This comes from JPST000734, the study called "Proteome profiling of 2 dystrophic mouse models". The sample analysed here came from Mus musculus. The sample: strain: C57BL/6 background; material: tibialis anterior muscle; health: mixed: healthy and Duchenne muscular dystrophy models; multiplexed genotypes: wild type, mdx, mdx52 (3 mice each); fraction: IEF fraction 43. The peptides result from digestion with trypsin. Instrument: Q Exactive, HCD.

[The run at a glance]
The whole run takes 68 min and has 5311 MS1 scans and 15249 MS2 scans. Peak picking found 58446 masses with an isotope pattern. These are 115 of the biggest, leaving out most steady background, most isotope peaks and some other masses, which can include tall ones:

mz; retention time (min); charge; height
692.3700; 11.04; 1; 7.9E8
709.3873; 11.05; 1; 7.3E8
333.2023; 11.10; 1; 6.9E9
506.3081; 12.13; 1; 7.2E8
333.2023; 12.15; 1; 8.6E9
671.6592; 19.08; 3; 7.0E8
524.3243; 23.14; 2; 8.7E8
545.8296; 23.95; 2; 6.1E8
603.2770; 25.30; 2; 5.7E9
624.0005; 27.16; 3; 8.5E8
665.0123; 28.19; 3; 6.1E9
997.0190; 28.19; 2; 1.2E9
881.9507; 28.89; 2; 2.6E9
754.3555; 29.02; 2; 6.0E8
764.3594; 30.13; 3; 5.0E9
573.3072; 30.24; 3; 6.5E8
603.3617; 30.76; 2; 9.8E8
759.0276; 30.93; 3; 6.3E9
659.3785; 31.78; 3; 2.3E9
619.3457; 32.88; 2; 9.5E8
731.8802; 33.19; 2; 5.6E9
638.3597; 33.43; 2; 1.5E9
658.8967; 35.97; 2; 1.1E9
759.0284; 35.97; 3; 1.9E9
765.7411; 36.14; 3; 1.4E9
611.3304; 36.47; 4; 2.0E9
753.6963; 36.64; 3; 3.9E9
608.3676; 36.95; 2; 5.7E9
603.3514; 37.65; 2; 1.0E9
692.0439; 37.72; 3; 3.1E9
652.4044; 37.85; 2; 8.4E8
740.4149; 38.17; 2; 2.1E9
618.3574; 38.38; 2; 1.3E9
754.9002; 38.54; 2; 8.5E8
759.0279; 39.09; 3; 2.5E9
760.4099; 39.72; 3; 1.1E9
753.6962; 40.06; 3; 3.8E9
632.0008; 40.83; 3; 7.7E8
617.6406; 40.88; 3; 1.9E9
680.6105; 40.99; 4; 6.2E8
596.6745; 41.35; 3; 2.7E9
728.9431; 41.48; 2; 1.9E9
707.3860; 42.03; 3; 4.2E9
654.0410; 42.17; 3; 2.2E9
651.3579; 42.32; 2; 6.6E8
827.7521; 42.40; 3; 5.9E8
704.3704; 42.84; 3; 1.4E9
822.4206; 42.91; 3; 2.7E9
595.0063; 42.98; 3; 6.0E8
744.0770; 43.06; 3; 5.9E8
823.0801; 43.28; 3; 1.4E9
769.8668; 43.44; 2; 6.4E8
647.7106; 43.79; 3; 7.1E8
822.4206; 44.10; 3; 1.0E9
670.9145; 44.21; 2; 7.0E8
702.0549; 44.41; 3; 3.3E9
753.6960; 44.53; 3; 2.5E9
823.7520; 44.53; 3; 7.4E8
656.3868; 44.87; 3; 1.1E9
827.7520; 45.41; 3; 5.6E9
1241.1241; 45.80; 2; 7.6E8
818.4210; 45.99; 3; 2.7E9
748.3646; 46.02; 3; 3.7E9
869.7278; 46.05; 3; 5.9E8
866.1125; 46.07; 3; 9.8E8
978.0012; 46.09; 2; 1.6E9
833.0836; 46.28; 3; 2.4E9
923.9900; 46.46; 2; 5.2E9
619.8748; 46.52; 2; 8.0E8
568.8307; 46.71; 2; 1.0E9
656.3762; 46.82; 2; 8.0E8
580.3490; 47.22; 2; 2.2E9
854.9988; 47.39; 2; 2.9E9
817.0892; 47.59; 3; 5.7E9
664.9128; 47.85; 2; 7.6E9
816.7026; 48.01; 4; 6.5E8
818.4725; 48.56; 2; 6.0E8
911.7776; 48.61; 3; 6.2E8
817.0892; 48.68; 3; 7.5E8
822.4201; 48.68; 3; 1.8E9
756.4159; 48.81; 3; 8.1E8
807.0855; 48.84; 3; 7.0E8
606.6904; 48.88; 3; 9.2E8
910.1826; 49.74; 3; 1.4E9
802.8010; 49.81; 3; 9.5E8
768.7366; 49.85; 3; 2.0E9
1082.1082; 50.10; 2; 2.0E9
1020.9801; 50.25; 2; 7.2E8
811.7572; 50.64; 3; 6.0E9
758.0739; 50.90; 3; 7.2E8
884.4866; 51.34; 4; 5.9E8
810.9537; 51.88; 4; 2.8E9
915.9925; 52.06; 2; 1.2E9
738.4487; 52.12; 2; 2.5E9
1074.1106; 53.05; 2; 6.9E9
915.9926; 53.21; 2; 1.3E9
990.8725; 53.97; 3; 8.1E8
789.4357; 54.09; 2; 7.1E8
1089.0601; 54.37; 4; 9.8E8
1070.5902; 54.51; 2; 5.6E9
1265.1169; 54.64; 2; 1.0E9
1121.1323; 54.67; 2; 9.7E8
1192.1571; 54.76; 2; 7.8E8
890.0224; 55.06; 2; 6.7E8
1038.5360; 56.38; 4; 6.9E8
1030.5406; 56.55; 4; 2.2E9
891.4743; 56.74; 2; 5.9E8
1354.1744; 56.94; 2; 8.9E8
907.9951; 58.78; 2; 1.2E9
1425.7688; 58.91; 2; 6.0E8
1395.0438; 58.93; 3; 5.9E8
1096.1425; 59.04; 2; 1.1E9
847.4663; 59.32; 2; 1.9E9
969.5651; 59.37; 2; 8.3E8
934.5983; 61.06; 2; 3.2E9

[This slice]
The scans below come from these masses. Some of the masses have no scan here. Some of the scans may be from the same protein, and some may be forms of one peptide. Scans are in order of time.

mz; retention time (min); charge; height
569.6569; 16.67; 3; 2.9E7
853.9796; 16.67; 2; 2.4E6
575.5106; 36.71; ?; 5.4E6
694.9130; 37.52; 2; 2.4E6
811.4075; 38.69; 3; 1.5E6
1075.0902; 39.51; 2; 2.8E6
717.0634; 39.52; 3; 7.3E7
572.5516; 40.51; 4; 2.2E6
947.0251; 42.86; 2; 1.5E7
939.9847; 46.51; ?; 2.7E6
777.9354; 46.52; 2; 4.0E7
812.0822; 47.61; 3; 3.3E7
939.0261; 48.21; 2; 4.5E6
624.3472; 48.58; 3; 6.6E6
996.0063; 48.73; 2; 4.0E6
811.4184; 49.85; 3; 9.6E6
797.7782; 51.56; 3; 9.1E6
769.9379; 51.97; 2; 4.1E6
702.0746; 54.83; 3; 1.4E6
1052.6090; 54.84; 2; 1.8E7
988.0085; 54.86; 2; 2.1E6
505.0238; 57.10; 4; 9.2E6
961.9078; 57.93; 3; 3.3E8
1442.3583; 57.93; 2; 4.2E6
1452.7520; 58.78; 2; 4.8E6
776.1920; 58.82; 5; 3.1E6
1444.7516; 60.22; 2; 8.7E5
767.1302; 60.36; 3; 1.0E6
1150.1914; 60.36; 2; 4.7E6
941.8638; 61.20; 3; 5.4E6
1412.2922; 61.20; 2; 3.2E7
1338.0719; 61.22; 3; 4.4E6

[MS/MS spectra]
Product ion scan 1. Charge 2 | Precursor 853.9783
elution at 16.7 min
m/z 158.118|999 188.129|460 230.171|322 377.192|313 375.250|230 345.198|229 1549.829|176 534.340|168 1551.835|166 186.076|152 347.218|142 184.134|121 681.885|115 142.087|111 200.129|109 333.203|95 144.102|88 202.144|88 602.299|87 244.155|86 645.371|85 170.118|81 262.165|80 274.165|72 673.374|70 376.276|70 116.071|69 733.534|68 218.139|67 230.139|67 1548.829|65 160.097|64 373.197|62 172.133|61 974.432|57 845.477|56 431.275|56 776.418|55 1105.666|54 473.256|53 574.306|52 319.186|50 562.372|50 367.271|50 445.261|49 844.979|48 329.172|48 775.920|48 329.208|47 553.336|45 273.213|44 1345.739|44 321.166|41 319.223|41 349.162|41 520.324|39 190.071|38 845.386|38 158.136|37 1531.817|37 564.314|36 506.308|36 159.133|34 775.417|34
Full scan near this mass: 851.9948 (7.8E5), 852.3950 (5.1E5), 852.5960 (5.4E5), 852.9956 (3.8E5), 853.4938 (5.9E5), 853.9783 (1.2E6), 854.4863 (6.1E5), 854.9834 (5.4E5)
Ion assignments:
376.276: y1
733.534: y2
1105.666: y6
553.336: y6++
681.885: y8++
345.198: b1
473.256: b2
602.299: b3
845.386: b6
974.432: b7
1345.739: y8-NH3
673.374: y8-NH3++
445.261: a2
574.306: a3
844.979: precursor-H2O++
230.171: tag ion
845.477: precursor-H2O++ M+1
Rank 1: [TMT6plex]-DQEGGEEK[TMT6plex]K[TMT6plex]
ID confidence: confident
Protein: Protein diaphanous homolog 1 (Diaph1, O08808)

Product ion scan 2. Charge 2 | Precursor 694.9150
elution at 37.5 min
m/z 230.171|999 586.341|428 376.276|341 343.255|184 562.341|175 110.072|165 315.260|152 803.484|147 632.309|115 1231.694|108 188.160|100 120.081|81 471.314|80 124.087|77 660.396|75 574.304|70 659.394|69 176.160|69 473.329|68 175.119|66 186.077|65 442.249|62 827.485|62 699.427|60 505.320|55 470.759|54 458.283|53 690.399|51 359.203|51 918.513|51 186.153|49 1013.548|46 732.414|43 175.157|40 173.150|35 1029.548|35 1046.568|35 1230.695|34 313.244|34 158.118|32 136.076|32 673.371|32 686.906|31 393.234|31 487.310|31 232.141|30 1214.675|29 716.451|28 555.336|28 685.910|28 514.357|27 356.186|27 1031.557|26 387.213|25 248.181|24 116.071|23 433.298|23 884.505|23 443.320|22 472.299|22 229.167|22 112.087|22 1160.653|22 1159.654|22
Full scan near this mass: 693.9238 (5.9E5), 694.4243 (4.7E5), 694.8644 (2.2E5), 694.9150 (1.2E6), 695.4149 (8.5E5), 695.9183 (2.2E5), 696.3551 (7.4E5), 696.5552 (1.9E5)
Ion assignments:
376.276: y1
505.320: y2
562.341: y3
690.399: y4
803.484: y5
918.513: y6
1046.568: y7
343.255: b1
471.314: b2
586.341: b3
699.427: b4
827.485: b5
884.505: b6
1013.548: b7
487.310: y2-H2O
673.371: y4-NH3
1029.548: y7-NH3
315.260: a1
443.320: a2
685.910: precursor-H2O++
230.171: tag ion
Rank 1: [TMT6plex]-LQDLQGEK[TMT6plex]
ID confidence: confident
Protein: Protein diaphanous homolog 1 (Diaph1, O08808)

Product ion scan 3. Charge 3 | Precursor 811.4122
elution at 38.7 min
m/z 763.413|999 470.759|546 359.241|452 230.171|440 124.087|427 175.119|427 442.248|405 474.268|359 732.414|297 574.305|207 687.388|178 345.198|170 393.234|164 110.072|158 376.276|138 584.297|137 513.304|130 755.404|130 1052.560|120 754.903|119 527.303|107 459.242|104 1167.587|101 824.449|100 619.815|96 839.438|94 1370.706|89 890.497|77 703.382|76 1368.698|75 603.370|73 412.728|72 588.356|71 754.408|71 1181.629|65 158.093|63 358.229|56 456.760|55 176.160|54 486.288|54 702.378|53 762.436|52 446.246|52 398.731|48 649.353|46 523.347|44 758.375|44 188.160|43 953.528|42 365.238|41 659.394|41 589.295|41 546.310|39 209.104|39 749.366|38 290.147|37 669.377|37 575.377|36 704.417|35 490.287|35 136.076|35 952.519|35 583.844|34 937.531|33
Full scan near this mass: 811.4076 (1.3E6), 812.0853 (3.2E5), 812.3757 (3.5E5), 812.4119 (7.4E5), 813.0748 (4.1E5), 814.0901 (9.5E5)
Ion assignments:
175.119: y1
669.377: y5
393.234: b1
442.248: b5++
470.759: b6++
527.303: b7++
158.093: y1-NH3
365.238: a1
110.072: imm(H)
136.076: imm(Y)
230.171: tag ion
Rank 1: [TMT6plex]-YLHPE[Methyl]GLPSDYTM[Oxidation]SFLFR
ID confidence: unlikely
Not ruled out: [TMT6plex]-YLHPE[Methyl]GLP[Oxidation]SDYTMSFLFR - unlikely
Protein: Collagen alpha-1(XIV) chain (Col14a1, Q80X19), if the peptide is right

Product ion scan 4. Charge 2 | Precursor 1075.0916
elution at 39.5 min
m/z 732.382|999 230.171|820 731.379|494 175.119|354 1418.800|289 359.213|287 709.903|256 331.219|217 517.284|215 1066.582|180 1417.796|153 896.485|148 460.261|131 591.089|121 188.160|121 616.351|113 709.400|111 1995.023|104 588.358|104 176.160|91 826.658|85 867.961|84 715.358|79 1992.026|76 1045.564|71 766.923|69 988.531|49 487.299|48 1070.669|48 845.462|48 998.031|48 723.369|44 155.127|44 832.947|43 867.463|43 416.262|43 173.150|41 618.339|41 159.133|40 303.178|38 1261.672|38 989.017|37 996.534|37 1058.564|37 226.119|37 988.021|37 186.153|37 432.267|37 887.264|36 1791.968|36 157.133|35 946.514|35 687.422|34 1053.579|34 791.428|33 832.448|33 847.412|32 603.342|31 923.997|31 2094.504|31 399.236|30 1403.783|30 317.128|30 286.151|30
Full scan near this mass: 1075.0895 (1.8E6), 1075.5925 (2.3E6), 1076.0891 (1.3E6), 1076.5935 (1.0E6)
Ion assignments:
175.119: y1
303.178: y2
416.262: y3
487.299: y4
618.339: y5
732.382: y6
847.412: y7
1418.800: y10
709.903: y10++
845.462: y13++
359.213: b1
460.261: b2
517.284: b3
616.351: b4
731.379: b5
1417.796: b9
709.400: b9++
867.463: b12++
923.997: b13++
286.151: y2-NH3
399.236: y3-NH3
715.358: y6-NH3
331.219: a1
432.267: a2
588.358: a4
1066.582: precursor-NH3++
317.128: int(NMA)
687.422: int(DLTK[TMT6plex])
230.171: tag ion
867.961: b12++ M+1
Rank 1: [TMT6plex]-ETGVDLTK[TMT6plex]DNMALQR
ID confidence: confident
Protein: Stress-70 protein, mitochondrial (Hspa9, P38647)

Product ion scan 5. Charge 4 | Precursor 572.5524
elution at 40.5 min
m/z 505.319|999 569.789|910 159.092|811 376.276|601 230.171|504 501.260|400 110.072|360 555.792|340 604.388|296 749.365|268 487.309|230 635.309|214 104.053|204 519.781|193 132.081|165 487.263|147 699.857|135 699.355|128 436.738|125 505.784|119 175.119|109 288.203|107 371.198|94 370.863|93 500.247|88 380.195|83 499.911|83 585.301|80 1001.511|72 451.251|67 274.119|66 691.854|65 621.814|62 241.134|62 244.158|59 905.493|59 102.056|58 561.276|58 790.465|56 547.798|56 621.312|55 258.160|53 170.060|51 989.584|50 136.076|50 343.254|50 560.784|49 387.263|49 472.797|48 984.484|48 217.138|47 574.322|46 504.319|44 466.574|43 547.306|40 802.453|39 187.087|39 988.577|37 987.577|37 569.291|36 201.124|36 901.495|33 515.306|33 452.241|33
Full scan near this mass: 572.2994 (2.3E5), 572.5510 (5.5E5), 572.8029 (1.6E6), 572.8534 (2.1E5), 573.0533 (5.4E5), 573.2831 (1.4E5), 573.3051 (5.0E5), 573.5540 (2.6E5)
Ion assignments:
376.276: y1
505.319: y2
604.388: y3
790.465: y4
905.493: y5
436.738: b4++
1001.511: b5
501.260: b5++
569.789: b6++
380.195: b6+++
635.309: b7++
691.854: b8++
749.365: b9++
499.911: b9+++
487.309: y2-H2O
244.158: y2-H2O++
699.355: y9-H2O++
699.857: y9-NH3++
984.484: b5-NH3
560.784: b6-H2O++
561.276: b6-NH3++
102.056: imm(E)
104.053: imm(M)
110.072: imm(H)
159.092: imm(W)
230.171: tag ion
500.247: b9+++ M+1
Rank 1: [TMT6plex]-RK[Succinyl]EEEHMIDWVEK[TMT6plex]
ID confidence: probable
Protein: ATP synthase peripheral stalk subunit b, mitochondrial (Atp5pb, Q9CQQ7)

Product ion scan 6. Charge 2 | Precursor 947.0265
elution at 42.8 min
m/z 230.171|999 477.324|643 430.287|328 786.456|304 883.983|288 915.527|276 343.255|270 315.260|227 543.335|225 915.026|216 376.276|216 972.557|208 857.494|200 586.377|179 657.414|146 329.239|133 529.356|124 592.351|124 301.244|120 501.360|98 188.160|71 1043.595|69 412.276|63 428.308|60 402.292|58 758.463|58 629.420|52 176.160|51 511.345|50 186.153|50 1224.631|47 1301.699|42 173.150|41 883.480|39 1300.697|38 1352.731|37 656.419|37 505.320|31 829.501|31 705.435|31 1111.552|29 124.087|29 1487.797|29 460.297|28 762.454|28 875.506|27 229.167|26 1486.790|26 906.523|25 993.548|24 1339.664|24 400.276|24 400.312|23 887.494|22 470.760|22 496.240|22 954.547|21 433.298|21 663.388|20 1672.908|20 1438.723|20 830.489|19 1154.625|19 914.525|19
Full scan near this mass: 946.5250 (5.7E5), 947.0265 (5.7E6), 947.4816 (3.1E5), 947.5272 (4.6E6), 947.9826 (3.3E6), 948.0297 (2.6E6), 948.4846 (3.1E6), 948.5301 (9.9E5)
Ion assignments:
376.276: y1
477.324: y2
592.351: y3
705.435: y4
343.255: b1
430.287: b2
529.356: b3
586.377: b4
657.414: b5
786.456: b6
857.494: b7
954.547: b8
1301.699: b11
460.297: y2-NH3
875.506: y6-CH4SO
972.557: y7-CH4SO
1043.595: y8-CH4SO
1300.697: y11-CH4SO
1486.790: y13-CH4SO
412.276: b2-H2O
511.345: b3-H2O
1352.731: b12-CH4SO
315.260: a1
402.292: a2
501.360: a3
629.420: a5
758.463: a6
829.501: a7
915.026: precursor-CH4SO++
230.171: tag ion
915.527: precursor-CH4SO++ M+1
1487.797: y13-CH4SO M+1
Rank 1: [TMT6plex]-ISVGAEAPSM[Oxidation]IDTK[TMT6plex]
ID confidence: confident
Protein: 5-oxoprolinase (Oplah, Q8K010)

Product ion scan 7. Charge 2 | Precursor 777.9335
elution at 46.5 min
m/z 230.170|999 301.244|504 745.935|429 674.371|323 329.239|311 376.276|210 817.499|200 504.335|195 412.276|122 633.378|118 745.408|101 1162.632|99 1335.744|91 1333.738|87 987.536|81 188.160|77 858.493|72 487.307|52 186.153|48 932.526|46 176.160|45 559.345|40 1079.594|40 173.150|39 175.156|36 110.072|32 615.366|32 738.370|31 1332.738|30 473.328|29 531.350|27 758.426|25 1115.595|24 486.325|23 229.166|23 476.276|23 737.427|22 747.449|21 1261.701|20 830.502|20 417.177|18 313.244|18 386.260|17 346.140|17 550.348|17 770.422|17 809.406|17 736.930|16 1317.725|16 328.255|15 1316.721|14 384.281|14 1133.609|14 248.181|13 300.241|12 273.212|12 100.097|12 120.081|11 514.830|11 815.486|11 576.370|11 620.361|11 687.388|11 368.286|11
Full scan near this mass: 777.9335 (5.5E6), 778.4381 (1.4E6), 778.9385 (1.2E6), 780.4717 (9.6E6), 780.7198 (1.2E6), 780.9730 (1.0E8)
Ion assignments:
376.276: y1
504.335: y2
633.378: y3
817.499: y5
932.526: y6
1079.594: y7
329.239: b1
476.276: b2
738.370: b4
809.406: b5
486.325: y2-H2O
487.307: y2-NH3
615.366: y3-H2O
1162.632: y8-CH4SO
412.276: b2-CH4SO
559.345: b3-CH4SO
674.371: b4-CH4SO
745.408: b5-CH4SO
858.493: b6-CH4SO
987.536: b7-CH4SO
1115.595: b8-CH4SO
301.244: a1
745.935: precursor-CH4SO++
120.081: imm(F)
230.170: tag ion
Rank 1: [TMT6plex]-VM[Oxidation]FDALEQK[TMT6plex]
ID confidence: confident
Protein: Ubiquitin carboxyl-terminal hydrolase 47 (Usp47, Q8BY87)

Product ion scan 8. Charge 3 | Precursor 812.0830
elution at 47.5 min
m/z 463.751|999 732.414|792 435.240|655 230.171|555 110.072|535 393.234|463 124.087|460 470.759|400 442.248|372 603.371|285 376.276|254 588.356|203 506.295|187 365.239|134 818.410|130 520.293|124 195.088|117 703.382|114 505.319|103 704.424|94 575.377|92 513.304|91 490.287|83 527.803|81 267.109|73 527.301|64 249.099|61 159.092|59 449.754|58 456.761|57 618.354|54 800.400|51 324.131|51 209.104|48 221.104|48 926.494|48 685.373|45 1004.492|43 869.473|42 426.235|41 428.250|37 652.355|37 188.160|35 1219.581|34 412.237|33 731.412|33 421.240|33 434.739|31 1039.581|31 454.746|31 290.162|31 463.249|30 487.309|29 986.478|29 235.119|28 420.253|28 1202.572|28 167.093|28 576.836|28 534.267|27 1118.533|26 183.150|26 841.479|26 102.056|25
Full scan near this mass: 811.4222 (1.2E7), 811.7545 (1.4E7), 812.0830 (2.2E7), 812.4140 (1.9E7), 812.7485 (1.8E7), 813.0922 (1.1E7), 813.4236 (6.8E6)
Ion assignments: none made
Rank 1: no confident match

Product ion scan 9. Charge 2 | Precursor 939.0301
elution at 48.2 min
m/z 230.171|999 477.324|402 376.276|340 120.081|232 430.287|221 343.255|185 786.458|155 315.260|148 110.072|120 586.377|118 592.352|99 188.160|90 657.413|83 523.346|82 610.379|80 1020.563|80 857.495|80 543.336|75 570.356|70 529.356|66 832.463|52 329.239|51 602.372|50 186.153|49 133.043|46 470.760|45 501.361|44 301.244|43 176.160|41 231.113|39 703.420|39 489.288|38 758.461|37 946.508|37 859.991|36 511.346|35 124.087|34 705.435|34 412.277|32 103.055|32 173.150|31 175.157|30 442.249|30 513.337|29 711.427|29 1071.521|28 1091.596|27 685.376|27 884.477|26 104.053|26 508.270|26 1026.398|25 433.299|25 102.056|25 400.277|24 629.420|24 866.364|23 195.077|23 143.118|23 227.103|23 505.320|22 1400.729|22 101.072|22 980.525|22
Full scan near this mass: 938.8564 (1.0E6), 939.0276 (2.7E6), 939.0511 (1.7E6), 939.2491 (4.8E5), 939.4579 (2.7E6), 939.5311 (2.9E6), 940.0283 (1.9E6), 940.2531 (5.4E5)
Relative to scan 6, this peptide measures about 15.99 Da lighter. Shared peaks include that scan's b4, b5, b6, b7, y1, y2, y3 and y4.
Ion assignments:
376.276: y1
477.324: y2
592.352: y3
705.435: y4
1020.563: y7
1091.596: y8
343.255: b1
430.287: b2
529.356: b3
586.377: b4
657.413: b5
786.458: b6
857.495: b7
1400.729: b12
412.277: b2-H2O
511.346: b3-H2O
315.260: a1
501.361: a3
629.420: a5
758.461: a6
102.056: imm(E)
104.053: imm(M)
230.171: tag ion
Rank 1: [TMT6plex]-ISVGAEAPSMIDTK[TMT6plex]
ID confidence: confident
Protein: 5-oxoprolinase (Oplah, Q8K010)

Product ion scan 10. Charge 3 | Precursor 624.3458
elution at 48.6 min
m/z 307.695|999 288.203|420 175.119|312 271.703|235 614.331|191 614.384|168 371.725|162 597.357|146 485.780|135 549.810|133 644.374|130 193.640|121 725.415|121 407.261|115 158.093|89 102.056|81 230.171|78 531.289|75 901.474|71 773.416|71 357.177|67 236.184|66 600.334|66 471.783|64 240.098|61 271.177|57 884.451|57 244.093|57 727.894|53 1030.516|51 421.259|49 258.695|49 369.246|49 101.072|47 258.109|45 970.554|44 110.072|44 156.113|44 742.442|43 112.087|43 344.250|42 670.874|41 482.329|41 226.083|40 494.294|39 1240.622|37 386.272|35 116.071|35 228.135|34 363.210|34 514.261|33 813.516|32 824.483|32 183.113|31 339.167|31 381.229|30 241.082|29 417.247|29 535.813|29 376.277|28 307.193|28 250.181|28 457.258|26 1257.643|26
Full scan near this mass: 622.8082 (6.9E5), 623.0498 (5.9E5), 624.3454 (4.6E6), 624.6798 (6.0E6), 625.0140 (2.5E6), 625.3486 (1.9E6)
Ion assignments:
175.119: y1
288.203: y2
417.247: y3
531.289: y4
644.374: y5
773.416: y6
901.474: y7
1030.516: y8
1257.643: y10
386.272: b1
193.640: b1++
250.181: b2++
614.384: b3
307.695: b3++
742.442: b4
371.725: b4++
421.259: b5++
970.554: b6
485.780: b6++
549.810: b7++
614.331: b8++
670.874: b9++
727.894: b10++
158.093: y1-NH3
271.177: y2-NH3
514.261: y4-NH3
884.451: y7-NH3
1240.622: y10-NH3
482.329: b2-NH3
597.357: b3-NH3
725.415: b4-NH3
363.210: b4-NH3++
824.483: b5-NH3
228.135: int(QV)
240.098: int(EQ-H2O)
244.093: int(DQ)
258.109: int(EQ)
357.177: int(LDQ)
101.072: imm(Q)
102.056: imm(E)
112.087: imm(R-NH3)
230.171: tag ion
Rank 1: [TMT6plex]-RLDQVEQELNELR
ID confidence: confident
Protein: Structural maintenance of chromosomes protein 3 (Smc3, Q9CW03)

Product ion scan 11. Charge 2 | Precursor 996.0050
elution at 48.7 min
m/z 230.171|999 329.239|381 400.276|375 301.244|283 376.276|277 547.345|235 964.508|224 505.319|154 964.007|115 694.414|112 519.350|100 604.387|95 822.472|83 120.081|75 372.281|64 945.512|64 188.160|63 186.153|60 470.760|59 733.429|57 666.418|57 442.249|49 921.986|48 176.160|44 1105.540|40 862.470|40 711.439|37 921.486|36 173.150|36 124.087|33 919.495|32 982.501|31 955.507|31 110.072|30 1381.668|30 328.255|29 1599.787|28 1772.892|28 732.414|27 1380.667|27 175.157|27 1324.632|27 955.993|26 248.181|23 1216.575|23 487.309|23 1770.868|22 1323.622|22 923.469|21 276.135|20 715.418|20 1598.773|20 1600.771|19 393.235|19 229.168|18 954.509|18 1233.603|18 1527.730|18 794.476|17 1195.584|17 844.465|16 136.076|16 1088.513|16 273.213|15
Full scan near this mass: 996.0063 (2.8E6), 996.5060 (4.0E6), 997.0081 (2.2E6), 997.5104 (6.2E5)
Ion assignments:
376.276: y1
505.319: y2
604.387: y3
733.429: y4
862.470: y5
329.239: b1
400.276: b2
547.345: b3
694.414: b4
822.472: b5
982.501: b6
487.309: y2-H2O
715.418: y4-H2O
844.465: y5-H2O
945.512: y6-CH4SO
1105.540: y7-CH4SO
1233.603: y8-CH4SO
1380.667: y9-CH4SO
1527.730: y10-CH4SO
1598.773: y11-CH4SO
1323.622: b9-CH4SO
301.244: a1
372.281: a2
519.350: a3
666.418: a4
794.476: a5
954.509: a6
964.007: precursor-CH4SO++
276.135: int(FQ)
120.081: imm(F)
230.171: tag ion
964.508: precursor-CH4SO++ M+1
1324.632: b9-CH4SO M+1
1381.668: y9-CH4SO M+1
1599.787: y11-CH4SO M+1
Rank 1: [TMT6plex]-VAFFQC[Carbamidomethyl]M[Oxidation]EEVEK[TMT6plex]
ID confidence: confident
Protein: Myosin light chain kinase family member 4 (Mylk4, Q5SUV5)

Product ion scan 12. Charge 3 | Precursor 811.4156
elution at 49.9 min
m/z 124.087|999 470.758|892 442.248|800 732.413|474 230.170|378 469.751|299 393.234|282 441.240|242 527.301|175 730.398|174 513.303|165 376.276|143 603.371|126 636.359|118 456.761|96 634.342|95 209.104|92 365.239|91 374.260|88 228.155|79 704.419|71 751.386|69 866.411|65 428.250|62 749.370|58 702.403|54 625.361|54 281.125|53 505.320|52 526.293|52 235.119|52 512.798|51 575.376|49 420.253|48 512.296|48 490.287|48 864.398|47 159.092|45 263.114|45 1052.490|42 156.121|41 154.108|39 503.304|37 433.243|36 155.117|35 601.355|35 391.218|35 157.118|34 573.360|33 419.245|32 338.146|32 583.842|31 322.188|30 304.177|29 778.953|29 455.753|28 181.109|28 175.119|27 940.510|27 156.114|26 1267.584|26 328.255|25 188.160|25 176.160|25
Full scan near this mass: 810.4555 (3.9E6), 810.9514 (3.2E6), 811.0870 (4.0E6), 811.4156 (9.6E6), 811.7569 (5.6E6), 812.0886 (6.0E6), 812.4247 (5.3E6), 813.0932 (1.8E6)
Ion assignments: none made
Rank 1: not identified

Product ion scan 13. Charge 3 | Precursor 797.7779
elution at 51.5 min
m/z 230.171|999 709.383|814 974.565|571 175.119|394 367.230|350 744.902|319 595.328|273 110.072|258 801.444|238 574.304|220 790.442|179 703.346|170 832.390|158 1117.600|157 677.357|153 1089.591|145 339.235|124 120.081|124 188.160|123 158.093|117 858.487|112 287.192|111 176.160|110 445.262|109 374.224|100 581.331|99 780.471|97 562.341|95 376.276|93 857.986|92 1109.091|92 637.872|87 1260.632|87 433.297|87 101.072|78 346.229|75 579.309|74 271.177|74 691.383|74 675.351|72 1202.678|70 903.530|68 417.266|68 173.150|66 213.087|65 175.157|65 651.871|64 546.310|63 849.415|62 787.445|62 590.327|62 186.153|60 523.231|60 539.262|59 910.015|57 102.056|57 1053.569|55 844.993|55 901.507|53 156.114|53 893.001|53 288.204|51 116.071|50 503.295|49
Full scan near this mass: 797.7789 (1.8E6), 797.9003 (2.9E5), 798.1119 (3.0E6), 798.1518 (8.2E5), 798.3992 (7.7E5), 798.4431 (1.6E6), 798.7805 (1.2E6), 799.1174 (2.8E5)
Ion assignments:
175.119: y1
288.204: y2
503.295: y4
590.327: y5
677.357: y6
790.442: y7
903.530: y8
974.565: y9
1089.591: y10
1202.678: y11
780.471: y12++
844.993: y13++
287.192: b1
374.224: b2
445.262: b3
574.304: b4
703.346: b5
832.390: b6
595.328: b7++
651.871: b8++
709.383: b9++
744.902: b10++
801.444: b11++
857.986: b12++
901.507: b13++
158.093: y1-NH3
271.177: y2-NH3
346.229: a2
417.266: a3
546.310: a4
675.351: a5
101.072: imm(Q)
102.056: imm(E)
230.171: tag ion
858.487: b12++ M+1
Rank 1: [TMT6plex]-GSAEEEK[TMT6plex]IDAILSSSQIR
ID confidence: confident
Protein: Spermatogenesis-defective protein 39 homolog (Vipas39, Q8BGQ1)

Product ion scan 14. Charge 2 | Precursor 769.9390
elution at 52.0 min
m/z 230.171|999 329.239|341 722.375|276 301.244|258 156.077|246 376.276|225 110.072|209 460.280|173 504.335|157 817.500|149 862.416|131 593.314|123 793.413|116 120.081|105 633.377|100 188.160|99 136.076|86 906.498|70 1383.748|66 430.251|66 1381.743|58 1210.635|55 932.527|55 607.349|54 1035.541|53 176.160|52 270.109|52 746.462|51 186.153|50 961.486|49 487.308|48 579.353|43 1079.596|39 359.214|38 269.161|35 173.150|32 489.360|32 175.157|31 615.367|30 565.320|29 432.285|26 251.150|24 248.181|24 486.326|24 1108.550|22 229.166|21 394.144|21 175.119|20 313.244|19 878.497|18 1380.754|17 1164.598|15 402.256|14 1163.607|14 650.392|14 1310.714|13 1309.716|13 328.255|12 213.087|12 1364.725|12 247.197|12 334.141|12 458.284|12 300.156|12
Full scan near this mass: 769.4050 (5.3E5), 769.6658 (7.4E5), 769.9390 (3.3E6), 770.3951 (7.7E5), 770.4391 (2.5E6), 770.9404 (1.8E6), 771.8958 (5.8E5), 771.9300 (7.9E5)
Compared with scan 7, this peptide measures about 15.99 Da lighter. The peaks in common include that scan's b1, y1, y2, y3, y5, y6 and y7. Moved by the same mass: that scan's b2 to 460.280, b4 to 722.375, b5 to 793.413.
Ion assignments:
376.276: y1
504.335: y2
633.377: y3
746.462: y4
817.500: y5
932.527: y6
1079.596: y7
1210.635: y8
329.239: b1
460.280: b2
607.349: b3
722.375: b4
793.413: b5
906.498: b6
1035.541: b7
1163.607: b8
486.326: y2-H2O
487.308: y2-NH3
615.367: y3-H2O
301.244: a1
432.285: a2
579.353: a3
878.497: a6
300.156: int(DAL)
334.141: int(FDA)
394.144: int(MFD)
120.081: imm(F)
230.171: tag ion
Rank 1: [TMT6plex]-VMFDALEQK[TMT6plex]
ID confidence: confident
Protein: Ubiquitin carboxyl-terminal hydrolase 47 (Usp47, Q8BY87)

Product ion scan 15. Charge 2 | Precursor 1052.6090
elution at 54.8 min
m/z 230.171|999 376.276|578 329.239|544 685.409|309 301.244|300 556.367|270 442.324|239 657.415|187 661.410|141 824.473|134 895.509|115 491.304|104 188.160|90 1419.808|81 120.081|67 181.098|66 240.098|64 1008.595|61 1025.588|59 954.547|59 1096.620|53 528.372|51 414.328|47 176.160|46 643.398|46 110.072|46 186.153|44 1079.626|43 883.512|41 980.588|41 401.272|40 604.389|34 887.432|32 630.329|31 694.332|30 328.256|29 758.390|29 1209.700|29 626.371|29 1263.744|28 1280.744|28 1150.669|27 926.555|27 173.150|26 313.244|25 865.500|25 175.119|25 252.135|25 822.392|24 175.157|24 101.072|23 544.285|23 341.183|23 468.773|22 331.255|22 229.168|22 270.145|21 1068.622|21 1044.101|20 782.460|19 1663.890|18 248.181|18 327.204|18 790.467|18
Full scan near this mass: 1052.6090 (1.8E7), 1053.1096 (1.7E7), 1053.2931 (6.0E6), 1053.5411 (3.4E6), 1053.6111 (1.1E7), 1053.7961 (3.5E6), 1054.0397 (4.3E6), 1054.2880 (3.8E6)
Ion assignments:
376.276: y1
491.304: y2
604.389: y3
661.410: y4
824.473: y5
895.509: y6
1008.595: y7
1079.626: y8
1150.669: y9
1419.808: y12
329.239: b1
442.324: b2
556.367: b3
685.409: b4
782.460: b5
883.512: b6
954.547: b7
1025.588: b8
1096.620: b9
1209.700: b10
1280.744: b11
643.398: y4-H2O
865.500: b6-H2O
301.244: a1
414.328: a2
528.372: a3
657.415: a4
926.555: a7
1068.622: a9
1044.101: precursor-NH3++
252.135: int(PTA-H2O)
270.145: int(PTA)
327.204: int(AAAL)
341.183: int(PTAA)
230.171: tag ion
Rank 1: [TMT6plex]-VINEPTAAALAYGLDK[TMT6plex]
ID confidence: confident
Protein: Stress-70 protein, mitochondrial (Hspa9, P38647)

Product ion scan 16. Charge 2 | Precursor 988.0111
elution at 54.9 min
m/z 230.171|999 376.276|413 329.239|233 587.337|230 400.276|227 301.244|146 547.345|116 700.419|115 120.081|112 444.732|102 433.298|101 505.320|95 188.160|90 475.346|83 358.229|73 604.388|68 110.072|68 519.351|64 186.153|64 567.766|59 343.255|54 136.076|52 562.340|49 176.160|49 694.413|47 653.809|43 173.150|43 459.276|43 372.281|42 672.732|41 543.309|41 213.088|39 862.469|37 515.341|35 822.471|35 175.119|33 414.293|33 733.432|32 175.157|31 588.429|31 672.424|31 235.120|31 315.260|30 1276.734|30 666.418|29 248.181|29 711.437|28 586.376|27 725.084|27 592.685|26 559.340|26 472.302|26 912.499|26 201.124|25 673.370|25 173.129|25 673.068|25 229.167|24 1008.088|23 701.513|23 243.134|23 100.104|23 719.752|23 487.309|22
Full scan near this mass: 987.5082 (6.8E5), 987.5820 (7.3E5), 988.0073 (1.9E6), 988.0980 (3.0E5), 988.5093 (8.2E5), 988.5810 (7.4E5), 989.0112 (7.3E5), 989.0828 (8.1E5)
Against scan 11, this peptide measures about 15.99 Da lighter. The peaks in common include scan 11's b3, b4, b5, y1, y2, y3, y4 and y5.
Ion assignments:
376.276: y1
505.320: y2
604.388: y3
733.432: y4
862.469: y5
329.239: b1
400.276: b2
547.345: b3
694.413: b4
822.471: b5
487.309: y2-H2O
586.376: y3-H2O
301.244: a1
372.281: a2
519.351: a3
666.418: a4
120.081: imm(F)
230.171: tag ion
Rank 1: [TMT6plex]-VAFFQC[Carbamidomethyl]MEEVEK[TMT6plex]
ID confidence: confident
Protein: Myosin light chain kinase family member 4 (Mylk4, Q5SUV5)

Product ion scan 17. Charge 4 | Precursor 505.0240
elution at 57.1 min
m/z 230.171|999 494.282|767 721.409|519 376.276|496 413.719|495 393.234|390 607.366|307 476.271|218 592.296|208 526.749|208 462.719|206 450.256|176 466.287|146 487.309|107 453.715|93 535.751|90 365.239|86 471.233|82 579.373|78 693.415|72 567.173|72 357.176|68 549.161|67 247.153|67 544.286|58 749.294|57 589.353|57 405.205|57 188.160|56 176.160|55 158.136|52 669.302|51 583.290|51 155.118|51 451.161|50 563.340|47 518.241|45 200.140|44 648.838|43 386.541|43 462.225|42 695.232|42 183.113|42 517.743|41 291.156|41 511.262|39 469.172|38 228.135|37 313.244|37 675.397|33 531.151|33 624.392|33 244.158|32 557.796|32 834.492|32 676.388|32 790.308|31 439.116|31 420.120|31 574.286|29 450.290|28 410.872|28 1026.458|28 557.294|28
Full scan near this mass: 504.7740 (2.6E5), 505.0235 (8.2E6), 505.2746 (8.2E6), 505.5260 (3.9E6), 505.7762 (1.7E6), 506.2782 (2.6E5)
Ion assignments:
376.276: y1
675.397: y5
471.233: y7++
535.751: y8++
592.296: y9++
648.838: y10++
393.234: b1
494.282: b2
607.366: b3
721.409: b4
834.492: b5
487.309: y2-NH3
244.158: y2-NH3++
462.225: y7-H2O++
462.719: y7-NH3++
526.749: y8-H2O++
583.290: y9-H2O++
476.271: b2-H2O
589.353: b3-H2O
365.239: a1
466.287: a2
579.373: a3
693.415: a4
200.140: int(LN-CO)
228.135: int(LN)
230.171: tag ion
Rank 1: [TMT6plex]-YTLNILEDIGGGQK[TMT6plex] and a calcium ion in place of two protons (+37.947 Da), position not fixed by the fragments
ID confidence: probable
Protein: Plastin-2 (Lcp1, Q61233)

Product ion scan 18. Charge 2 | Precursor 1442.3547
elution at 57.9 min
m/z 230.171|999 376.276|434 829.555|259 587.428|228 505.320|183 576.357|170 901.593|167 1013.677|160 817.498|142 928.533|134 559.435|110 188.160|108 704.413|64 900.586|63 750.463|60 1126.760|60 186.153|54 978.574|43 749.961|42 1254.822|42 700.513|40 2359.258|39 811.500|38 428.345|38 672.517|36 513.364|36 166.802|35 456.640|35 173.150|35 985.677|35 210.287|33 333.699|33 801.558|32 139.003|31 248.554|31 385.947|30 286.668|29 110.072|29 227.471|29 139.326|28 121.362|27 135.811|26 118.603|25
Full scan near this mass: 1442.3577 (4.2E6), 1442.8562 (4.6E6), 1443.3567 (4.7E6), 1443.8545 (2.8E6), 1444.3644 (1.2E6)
Ion assignments:
376.276: y1
505.320: y2
576.357: y3
704.413: y4
817.498: y5
587.428: b1
700.513: b2
829.555: b3
900.586: b4
1013.677: b5
1126.760: b6
1254.822: b7
559.435: a1
672.517: a2
801.558: a3
985.677: a5
230.171: tag ion
Rank 1: [TMT6plex]-K[TMT6plex]LEALLQGGEVEEVILQAEK[TMT6plex]
ID confidence: confident
Protein: NADH dehydrogenase [ubiquinone] 1 alpha subcomplex subunit 5 (Ndufa5, Q9CPP6)

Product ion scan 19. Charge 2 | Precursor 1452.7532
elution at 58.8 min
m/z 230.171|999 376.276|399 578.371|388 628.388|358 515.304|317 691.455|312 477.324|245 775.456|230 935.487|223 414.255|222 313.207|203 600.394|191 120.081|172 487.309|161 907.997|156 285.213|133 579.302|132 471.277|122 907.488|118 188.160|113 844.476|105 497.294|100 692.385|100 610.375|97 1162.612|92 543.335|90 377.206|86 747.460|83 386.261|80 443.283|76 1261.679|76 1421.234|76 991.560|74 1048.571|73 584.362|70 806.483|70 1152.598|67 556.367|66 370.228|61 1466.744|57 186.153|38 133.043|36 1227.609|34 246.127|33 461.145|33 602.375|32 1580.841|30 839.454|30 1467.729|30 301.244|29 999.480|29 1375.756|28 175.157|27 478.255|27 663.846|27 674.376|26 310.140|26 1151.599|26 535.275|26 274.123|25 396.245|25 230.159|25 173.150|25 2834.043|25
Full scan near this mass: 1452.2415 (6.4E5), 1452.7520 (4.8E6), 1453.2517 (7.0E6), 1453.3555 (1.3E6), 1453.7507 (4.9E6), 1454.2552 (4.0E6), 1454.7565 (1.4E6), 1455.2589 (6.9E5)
Ion assignments:
376.276: y1
477.324: y2
578.371: y3
691.455: y4
806.483: y5
991.560: y7
1151.599: y8
1466.744: y11
377.206: b1
478.255: b2
579.302: b3
692.385: b4
839.454: b5
999.480: b6
414.255: b2-CH4SO
515.304: b3-CH4SO
628.388: b4-CH4SO
674.376: b4-H2O
775.456: b5-CH4SO
935.487: b6-CH4SO
1048.571: b7-CH4SO
1162.612: b8-CH4SO
1261.679: b9-CH4SO
461.145: int(C[Carbamidomethyl]GQD)
120.081: imm(F)
133.043: imm(C(cam))
230.171: tag ion
Rank 1: [TMT6plex]-M[Oxidation]TTLFC[Carbamidomethyl]INVLSEVC[Carbamidomethyl]GQDITTK[TMT6plex]
ID confidence: confident
Protein: Serine/threonine-protein phosphatase 2A 65 kDa regulatory subunit A alpha isoform (Ppp2r1a, Q76MZ3)

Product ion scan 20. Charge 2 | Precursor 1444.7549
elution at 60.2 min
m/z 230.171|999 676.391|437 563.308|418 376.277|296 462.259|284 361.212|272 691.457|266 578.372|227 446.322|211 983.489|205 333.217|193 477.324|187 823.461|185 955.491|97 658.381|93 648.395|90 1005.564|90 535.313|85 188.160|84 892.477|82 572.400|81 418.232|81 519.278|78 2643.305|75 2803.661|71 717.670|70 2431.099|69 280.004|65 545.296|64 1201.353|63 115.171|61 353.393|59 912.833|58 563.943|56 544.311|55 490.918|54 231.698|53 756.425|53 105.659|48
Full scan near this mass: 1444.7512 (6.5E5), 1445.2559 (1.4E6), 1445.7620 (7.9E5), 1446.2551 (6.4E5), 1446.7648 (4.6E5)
Relative to scan 19, this peptide measures about 16.00 Da lighter. Shared peaks include scan 19's y1, y2, y3 and y4. Shifted by that mass: scan 19's b1 to 361.212, b2 to 462.259, b3 to 563.308, b4 to 676.391, b5 to 823.461.
Ion assignments:
376.277: y1
477.324: y2
578.372: y3
691.457: y4
361.212: b1
462.259: b2
563.308: b3
676.391: b4
823.461: b5
983.489: b6
545.296: b3-H2O
658.381: b4-H2O
333.217: a1
535.313: a3
648.395: a4
955.491: a6
230.171: tag ion
Rank 1: [TMT6plex]-MTTLFC[Carbamidomethyl]INVLSEVC[Carbamidomethyl]GQDITTK[TMT6plex]
ID confidence: confident
Protein: Serine/threonine-protein phosphatase 2A 65 kDa regulatory subunit A alpha isoform (Ppp2r1a, Q76MZ3)

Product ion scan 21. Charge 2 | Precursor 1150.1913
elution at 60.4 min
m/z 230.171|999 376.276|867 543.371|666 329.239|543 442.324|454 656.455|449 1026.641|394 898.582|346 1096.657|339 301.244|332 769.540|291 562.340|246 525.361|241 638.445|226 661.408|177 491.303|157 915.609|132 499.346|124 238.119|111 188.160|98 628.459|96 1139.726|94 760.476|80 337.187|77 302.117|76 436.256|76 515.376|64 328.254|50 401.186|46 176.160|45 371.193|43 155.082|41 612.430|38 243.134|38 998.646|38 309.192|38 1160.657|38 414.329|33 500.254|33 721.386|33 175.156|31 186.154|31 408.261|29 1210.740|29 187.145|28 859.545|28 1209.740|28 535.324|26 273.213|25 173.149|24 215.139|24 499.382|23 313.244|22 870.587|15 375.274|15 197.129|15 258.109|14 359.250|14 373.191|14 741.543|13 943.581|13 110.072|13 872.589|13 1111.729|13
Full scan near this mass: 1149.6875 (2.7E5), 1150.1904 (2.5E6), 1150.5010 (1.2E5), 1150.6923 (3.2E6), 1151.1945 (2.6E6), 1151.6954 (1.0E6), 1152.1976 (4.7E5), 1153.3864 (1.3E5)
Ion assignments:
376.276: y1
491.303: y2
562.340: y3
661.408: y4
760.476: y5
859.545: y6
1160.657: y9
329.239: b1
442.324: b2
543.371: b3
656.455: b4
769.540: b5
898.582: b6
1026.641: b7
1139.726: b8
359.250: y1-NH3
1096.657: y9-CH4SO
1209.740: y10-CH4SO
525.361: b3-H2O
638.445: b4-H2O
301.244: a1
414.329: a2
515.376: a3
628.459: a4
741.543: a5
870.587: a6
998.646: a7
1111.729: a8
155.082: int(PG)
187.145: int(LT-CO)
197.129: int(LT-H2O)
215.139: int(LT)
243.134: int(LE)
258.109: int(EQ)
302.117: int(PGM[Oxidation])
371.193: int(LEQ)
401.186: int(PGM[Oxidation]V)
500.254: int(PGM[Oxidation]VV)
230.171: tag ion
1210.740: y10-CH4SO M+1
Rank 1: [TMT6plex]-VLTILEQIPGM[Oxidation]VVVADK[TMT6plex]
ID confidence: confident
Protein: Putative phospholipase B-like 2 (Plbd2, Q3TCN2)

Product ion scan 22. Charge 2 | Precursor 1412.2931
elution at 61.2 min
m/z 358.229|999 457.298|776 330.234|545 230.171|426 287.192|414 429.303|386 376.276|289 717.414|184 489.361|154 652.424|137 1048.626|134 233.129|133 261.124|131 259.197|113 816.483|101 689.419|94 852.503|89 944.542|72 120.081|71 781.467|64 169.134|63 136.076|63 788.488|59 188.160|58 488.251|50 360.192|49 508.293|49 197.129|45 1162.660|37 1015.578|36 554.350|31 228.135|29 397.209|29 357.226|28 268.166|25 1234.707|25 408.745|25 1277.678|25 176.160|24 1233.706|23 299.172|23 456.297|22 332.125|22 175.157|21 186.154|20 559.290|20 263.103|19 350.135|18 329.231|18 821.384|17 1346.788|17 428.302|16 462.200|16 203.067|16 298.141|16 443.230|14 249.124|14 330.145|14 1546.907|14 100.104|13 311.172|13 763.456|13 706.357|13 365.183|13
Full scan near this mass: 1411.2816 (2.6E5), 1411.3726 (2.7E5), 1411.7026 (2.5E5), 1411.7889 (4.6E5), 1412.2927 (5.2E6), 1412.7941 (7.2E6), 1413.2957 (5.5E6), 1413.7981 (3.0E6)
Ion assignments:
376.276: y1
489.361: y2
652.424: y3
781.467: y4
852.503: y5
1048.626: y7
1233.706: y9
1346.788: y10
1546.907: y12
287.192: b1
358.229: b2
457.298: b3
554.350: b4
717.414: b5
816.483: b6
944.542: b7
1015.578: b8
1277.678: b10
763.456: y4-H2O
259.197: a1
330.234: a2
429.303: a3
689.419: a5
788.488: a6
169.134: int(VP-CO)
197.129: int(VP)
203.067: int(DS)
228.135: int(VQ)
233.129: int(PY-CO)
261.124: int(PY)
263.103: int(FD)
268.166: int(AVP)
299.172: int(VQA)
311.172: int(NPV)
332.125: int(FDS-H2O)
350.135: int(FDS)
360.192: int(VPY)
397.209: int(PVAE)
462.200: int(QAFD)
488.251: int(PYVQ)
559.290: int(PYVQA)
706.357: int(PYVQAF)
120.081: imm(F)
136.076: imm(Y)
230.171: tag ion
1234.707: y9 M+1
Rank 1: [TMT6plex]-GAVPYVQAFDSLLANPVAEYLK[TMT6plex]
ID confidence: confident
Protein: Adenylyl cyclase-associated protein 1 (Cap1, P40124)

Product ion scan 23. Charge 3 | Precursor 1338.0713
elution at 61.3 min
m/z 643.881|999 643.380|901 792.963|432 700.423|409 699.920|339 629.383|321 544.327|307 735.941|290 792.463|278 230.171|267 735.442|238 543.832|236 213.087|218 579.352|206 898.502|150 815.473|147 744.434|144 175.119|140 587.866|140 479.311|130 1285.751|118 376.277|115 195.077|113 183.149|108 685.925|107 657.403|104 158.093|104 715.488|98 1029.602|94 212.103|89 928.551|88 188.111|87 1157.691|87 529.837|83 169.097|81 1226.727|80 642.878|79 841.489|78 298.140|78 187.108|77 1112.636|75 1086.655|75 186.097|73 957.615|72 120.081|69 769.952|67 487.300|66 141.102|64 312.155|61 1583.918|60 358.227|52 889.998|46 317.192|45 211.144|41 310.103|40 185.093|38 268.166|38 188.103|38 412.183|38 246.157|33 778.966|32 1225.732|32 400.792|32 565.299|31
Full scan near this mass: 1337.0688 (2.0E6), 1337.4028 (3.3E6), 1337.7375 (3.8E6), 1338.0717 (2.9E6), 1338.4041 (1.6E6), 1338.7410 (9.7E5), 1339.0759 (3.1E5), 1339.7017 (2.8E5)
Ion assignments: none made
Rank 1: no reliable match

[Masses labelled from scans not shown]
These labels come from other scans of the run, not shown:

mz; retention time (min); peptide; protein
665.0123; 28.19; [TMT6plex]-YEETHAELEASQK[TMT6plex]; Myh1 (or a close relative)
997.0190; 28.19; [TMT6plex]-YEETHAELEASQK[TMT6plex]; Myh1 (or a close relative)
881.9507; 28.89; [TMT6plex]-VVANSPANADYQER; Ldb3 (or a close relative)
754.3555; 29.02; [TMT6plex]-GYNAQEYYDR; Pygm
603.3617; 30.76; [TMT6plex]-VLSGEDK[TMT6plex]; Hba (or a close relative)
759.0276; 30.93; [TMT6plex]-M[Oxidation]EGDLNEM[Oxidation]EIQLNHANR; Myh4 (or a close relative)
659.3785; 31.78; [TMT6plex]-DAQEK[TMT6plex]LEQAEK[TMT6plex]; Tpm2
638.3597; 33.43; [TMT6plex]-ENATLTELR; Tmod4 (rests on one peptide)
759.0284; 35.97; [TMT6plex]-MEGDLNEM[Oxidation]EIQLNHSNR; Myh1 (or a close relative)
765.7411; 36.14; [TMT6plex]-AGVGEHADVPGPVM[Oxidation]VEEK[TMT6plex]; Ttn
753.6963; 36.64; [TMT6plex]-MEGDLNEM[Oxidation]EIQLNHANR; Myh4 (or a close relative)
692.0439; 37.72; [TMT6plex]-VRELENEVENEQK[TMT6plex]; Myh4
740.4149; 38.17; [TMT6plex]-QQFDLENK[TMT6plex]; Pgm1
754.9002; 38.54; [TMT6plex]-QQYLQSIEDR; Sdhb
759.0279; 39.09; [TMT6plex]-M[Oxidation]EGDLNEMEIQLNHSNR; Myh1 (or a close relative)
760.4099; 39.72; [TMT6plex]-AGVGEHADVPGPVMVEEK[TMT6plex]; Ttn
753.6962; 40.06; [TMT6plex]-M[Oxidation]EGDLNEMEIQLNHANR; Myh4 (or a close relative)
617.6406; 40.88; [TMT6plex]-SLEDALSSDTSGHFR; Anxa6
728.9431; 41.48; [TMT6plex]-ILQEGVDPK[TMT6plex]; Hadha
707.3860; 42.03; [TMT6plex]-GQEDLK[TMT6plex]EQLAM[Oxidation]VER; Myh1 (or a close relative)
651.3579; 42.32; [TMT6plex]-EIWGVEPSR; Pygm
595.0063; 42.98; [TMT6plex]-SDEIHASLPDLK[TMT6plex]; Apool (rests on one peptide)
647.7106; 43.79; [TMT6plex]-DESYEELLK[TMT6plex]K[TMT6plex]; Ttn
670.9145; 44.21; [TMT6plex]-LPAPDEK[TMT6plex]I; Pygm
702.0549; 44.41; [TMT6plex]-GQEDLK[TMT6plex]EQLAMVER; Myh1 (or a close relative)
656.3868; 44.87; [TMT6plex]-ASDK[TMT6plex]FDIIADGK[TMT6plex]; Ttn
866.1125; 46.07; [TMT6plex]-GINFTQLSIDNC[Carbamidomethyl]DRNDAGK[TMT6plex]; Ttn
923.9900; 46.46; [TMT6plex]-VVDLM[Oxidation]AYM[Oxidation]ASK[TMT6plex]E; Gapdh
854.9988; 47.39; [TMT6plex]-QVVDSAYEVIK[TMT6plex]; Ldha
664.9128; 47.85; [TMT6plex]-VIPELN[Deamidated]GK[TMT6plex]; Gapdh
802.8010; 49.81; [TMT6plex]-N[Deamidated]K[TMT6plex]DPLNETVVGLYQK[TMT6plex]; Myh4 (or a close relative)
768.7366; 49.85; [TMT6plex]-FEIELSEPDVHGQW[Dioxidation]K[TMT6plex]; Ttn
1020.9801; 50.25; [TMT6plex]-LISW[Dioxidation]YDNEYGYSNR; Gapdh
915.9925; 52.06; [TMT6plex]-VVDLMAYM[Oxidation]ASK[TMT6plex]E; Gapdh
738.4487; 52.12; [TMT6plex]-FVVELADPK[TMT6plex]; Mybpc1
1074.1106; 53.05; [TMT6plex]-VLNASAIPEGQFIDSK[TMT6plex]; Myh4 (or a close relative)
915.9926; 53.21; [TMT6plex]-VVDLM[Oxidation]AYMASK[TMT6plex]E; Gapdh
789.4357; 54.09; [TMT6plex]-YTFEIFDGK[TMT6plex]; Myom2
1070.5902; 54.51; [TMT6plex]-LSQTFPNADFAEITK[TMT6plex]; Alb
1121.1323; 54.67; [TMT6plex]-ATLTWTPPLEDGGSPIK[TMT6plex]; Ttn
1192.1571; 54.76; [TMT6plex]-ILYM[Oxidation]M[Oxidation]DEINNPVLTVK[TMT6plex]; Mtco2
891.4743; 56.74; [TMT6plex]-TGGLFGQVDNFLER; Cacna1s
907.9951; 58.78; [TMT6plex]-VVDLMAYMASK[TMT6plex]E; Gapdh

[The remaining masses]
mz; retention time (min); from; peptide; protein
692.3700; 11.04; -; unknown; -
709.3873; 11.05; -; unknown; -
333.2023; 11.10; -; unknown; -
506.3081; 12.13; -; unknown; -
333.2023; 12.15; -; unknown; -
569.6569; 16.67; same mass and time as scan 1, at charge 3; [TMT6plex]-DQEGGEEK[TMT6plex]K[TMT6plex]; Diaph1
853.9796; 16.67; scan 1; [TMT6plex]-DQEGGEEK[TMT6plex]K[TMT6plex]; Diaph1
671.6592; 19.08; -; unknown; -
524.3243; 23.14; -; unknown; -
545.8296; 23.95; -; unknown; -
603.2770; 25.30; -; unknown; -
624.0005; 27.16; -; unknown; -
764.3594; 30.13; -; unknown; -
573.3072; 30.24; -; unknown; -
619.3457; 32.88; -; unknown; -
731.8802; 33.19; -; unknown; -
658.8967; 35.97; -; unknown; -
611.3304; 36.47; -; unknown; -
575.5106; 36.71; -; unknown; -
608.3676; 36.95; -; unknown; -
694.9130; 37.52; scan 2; [TMT6plex]-LQDLQGEK[TMT6plex]; Diaph1
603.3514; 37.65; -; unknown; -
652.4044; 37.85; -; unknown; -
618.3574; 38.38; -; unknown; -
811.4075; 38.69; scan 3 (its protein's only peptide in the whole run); [TMT6plex]-YLHPE[Methyl]GLPSDYTM[Oxidation]SFLFR (only a guess); Col14a1, if the peptide is right (rests on one peptide)
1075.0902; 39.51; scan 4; [TMT6plex]-ETGVDLTK[TMT6plex]DNMALQR; Hspa9
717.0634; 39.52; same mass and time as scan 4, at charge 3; [TMT6plex]-ETGVDLTK[TMT6plex]DNMALQR; Hspa9
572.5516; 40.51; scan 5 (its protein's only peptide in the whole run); [TMT6plex]-RK[Succinyl]EEEHMIDWVEK[TMT6plex]; Atp5pb (rests on one peptide)
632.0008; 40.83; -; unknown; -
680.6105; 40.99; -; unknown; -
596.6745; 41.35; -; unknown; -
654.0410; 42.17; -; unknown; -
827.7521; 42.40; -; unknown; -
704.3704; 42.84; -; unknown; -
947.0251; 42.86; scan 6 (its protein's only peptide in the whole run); [TMT6plex]-ISVGAEAPSM[Oxidation]IDTK[TMT6plex]; Oplah (rests on one peptide)
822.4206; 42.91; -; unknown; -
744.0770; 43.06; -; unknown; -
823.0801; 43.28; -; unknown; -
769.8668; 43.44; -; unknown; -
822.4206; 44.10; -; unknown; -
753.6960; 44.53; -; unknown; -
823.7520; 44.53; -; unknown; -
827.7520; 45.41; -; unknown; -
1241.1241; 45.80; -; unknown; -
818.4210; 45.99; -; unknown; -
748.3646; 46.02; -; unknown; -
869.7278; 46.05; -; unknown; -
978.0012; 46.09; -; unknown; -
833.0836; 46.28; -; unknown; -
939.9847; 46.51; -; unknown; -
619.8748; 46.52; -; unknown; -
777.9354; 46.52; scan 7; [TMT6plex]-VM[Oxidation]FDALEQK[TMT6plex]; Usp47
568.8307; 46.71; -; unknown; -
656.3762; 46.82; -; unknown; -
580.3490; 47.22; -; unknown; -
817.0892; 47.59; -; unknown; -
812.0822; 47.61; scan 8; unknown; -
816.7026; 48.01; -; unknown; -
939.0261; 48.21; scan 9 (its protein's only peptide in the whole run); [TMT6plex]-ISVGAEAPSMIDTK[TMT6plex]; Oplah (rests on one peptide)
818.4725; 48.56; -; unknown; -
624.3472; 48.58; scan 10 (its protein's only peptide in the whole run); [TMT6plex]-RLDQVEQELNELR; Smc3 (rests on one peptide)
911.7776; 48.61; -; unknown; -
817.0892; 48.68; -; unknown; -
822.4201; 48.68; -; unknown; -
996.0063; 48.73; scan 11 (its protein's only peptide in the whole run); [TMT6plex]-VAFFQC[Carbamidomethyl]M[Oxidation]EEVEK[TMT6plex]; Mylk4 (rests on one peptide)
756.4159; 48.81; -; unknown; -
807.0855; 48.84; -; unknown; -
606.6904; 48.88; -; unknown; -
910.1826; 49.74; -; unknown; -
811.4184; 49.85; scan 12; unknown; -
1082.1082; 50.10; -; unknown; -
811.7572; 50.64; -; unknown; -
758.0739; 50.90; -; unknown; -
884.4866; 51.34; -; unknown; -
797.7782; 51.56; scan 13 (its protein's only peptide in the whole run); [TMT6plex]-GSAEEEK[TMT6plex]IDAILSSSQIR; Vipas39 (rests on one peptide)
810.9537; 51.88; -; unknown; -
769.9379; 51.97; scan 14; [TMT6plex]-VMFDALEQK[TMT6plex]; Usp47
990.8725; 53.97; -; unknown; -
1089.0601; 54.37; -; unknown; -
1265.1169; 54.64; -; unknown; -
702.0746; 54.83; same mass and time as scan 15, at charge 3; [TMT6plex]-VINEPTAAALAYGLDK[TMT6plex]; Hspa9
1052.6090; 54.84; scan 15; [TMT6plex]-VINEPTAAALAYGLDK[TMT6plex]; Hspa9
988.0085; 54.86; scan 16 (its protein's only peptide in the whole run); [TMT6plex]-VAFFQC[Carbamidomethyl]MEEVEK[TMT6plex]; Mylk4 (rests on one peptide)
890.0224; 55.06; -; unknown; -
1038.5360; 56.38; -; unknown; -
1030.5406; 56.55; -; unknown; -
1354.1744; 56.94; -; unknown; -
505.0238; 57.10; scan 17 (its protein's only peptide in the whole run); [TMT6plex]-YTLNILEDIGGGQK[TMT6plex] and a calcium ion in place of two protons (+37.947 Da), position not fixed by the fragments; Lcp1 (rests on one peptide)
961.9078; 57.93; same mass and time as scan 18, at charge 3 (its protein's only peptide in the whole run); [TMT6plex]-K[TMT6plex]LEALLQGGEVEEVILQAEK[TMT6plex]; Ndufa5 (rests on one peptide)
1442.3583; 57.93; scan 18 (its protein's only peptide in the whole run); [TMT6plex]-K[TMT6plex]LEALLQGGEVEEVILQAEK[TMT6plex]; Ndufa5 (rests on one peptide)
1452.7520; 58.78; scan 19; [TMT6plex]-M[Oxidation]TTLFC[Carbamidomethyl]INVLSEVC[Carbamidomethyl]GQDITTK[TMT6plex]; Ppp2r1a
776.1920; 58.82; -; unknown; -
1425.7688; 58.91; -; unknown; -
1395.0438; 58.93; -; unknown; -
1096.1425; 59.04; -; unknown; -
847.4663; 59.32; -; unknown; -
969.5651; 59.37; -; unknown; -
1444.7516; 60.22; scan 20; [TMT6plex]-MTTLFC[Carbamidomethyl]INVLSEVC[Carbamidomethyl]GQDITTK[TMT6plex]; Ppp2r1a
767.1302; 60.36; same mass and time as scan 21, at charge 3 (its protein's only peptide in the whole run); [TMT6plex]-VLTILEQIPGM[Oxidation]VVVADK[TMT6plex]; Plbd2 (rests on one peptide)
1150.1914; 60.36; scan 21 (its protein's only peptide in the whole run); [TMT6plex]-VLTILEQIPGM[Oxidation]VVVADK[TMT6plex]; Plbd2 (rests on one peptide)
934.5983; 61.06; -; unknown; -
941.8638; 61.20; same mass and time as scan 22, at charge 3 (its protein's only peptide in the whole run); [TMT6plex]-GAVPYVQAFDSLLANPVAEYLK[TMT6plex]; Cap1 (rests on one peptide)
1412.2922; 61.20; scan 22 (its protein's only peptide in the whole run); [TMT6plex]-GAVPYVQAFDSLLANPVAEYLK[TMT6plex]; Cap1 (rests on one peptide)
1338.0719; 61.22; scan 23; unknown; -

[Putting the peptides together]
- Scans 1 and 2: 2 peptides of Protein diaphanous homolog 1 (Diaph1, O08808). These scans cover residues 504-511 and 814-822 of its 1255 residues.
- Scans 4 and 15: 2 peptides of Stress-70 protein, mitochondrial (Hspa9, P38647). These scans cover residues 219-234 and 293-307 of its 679 residues.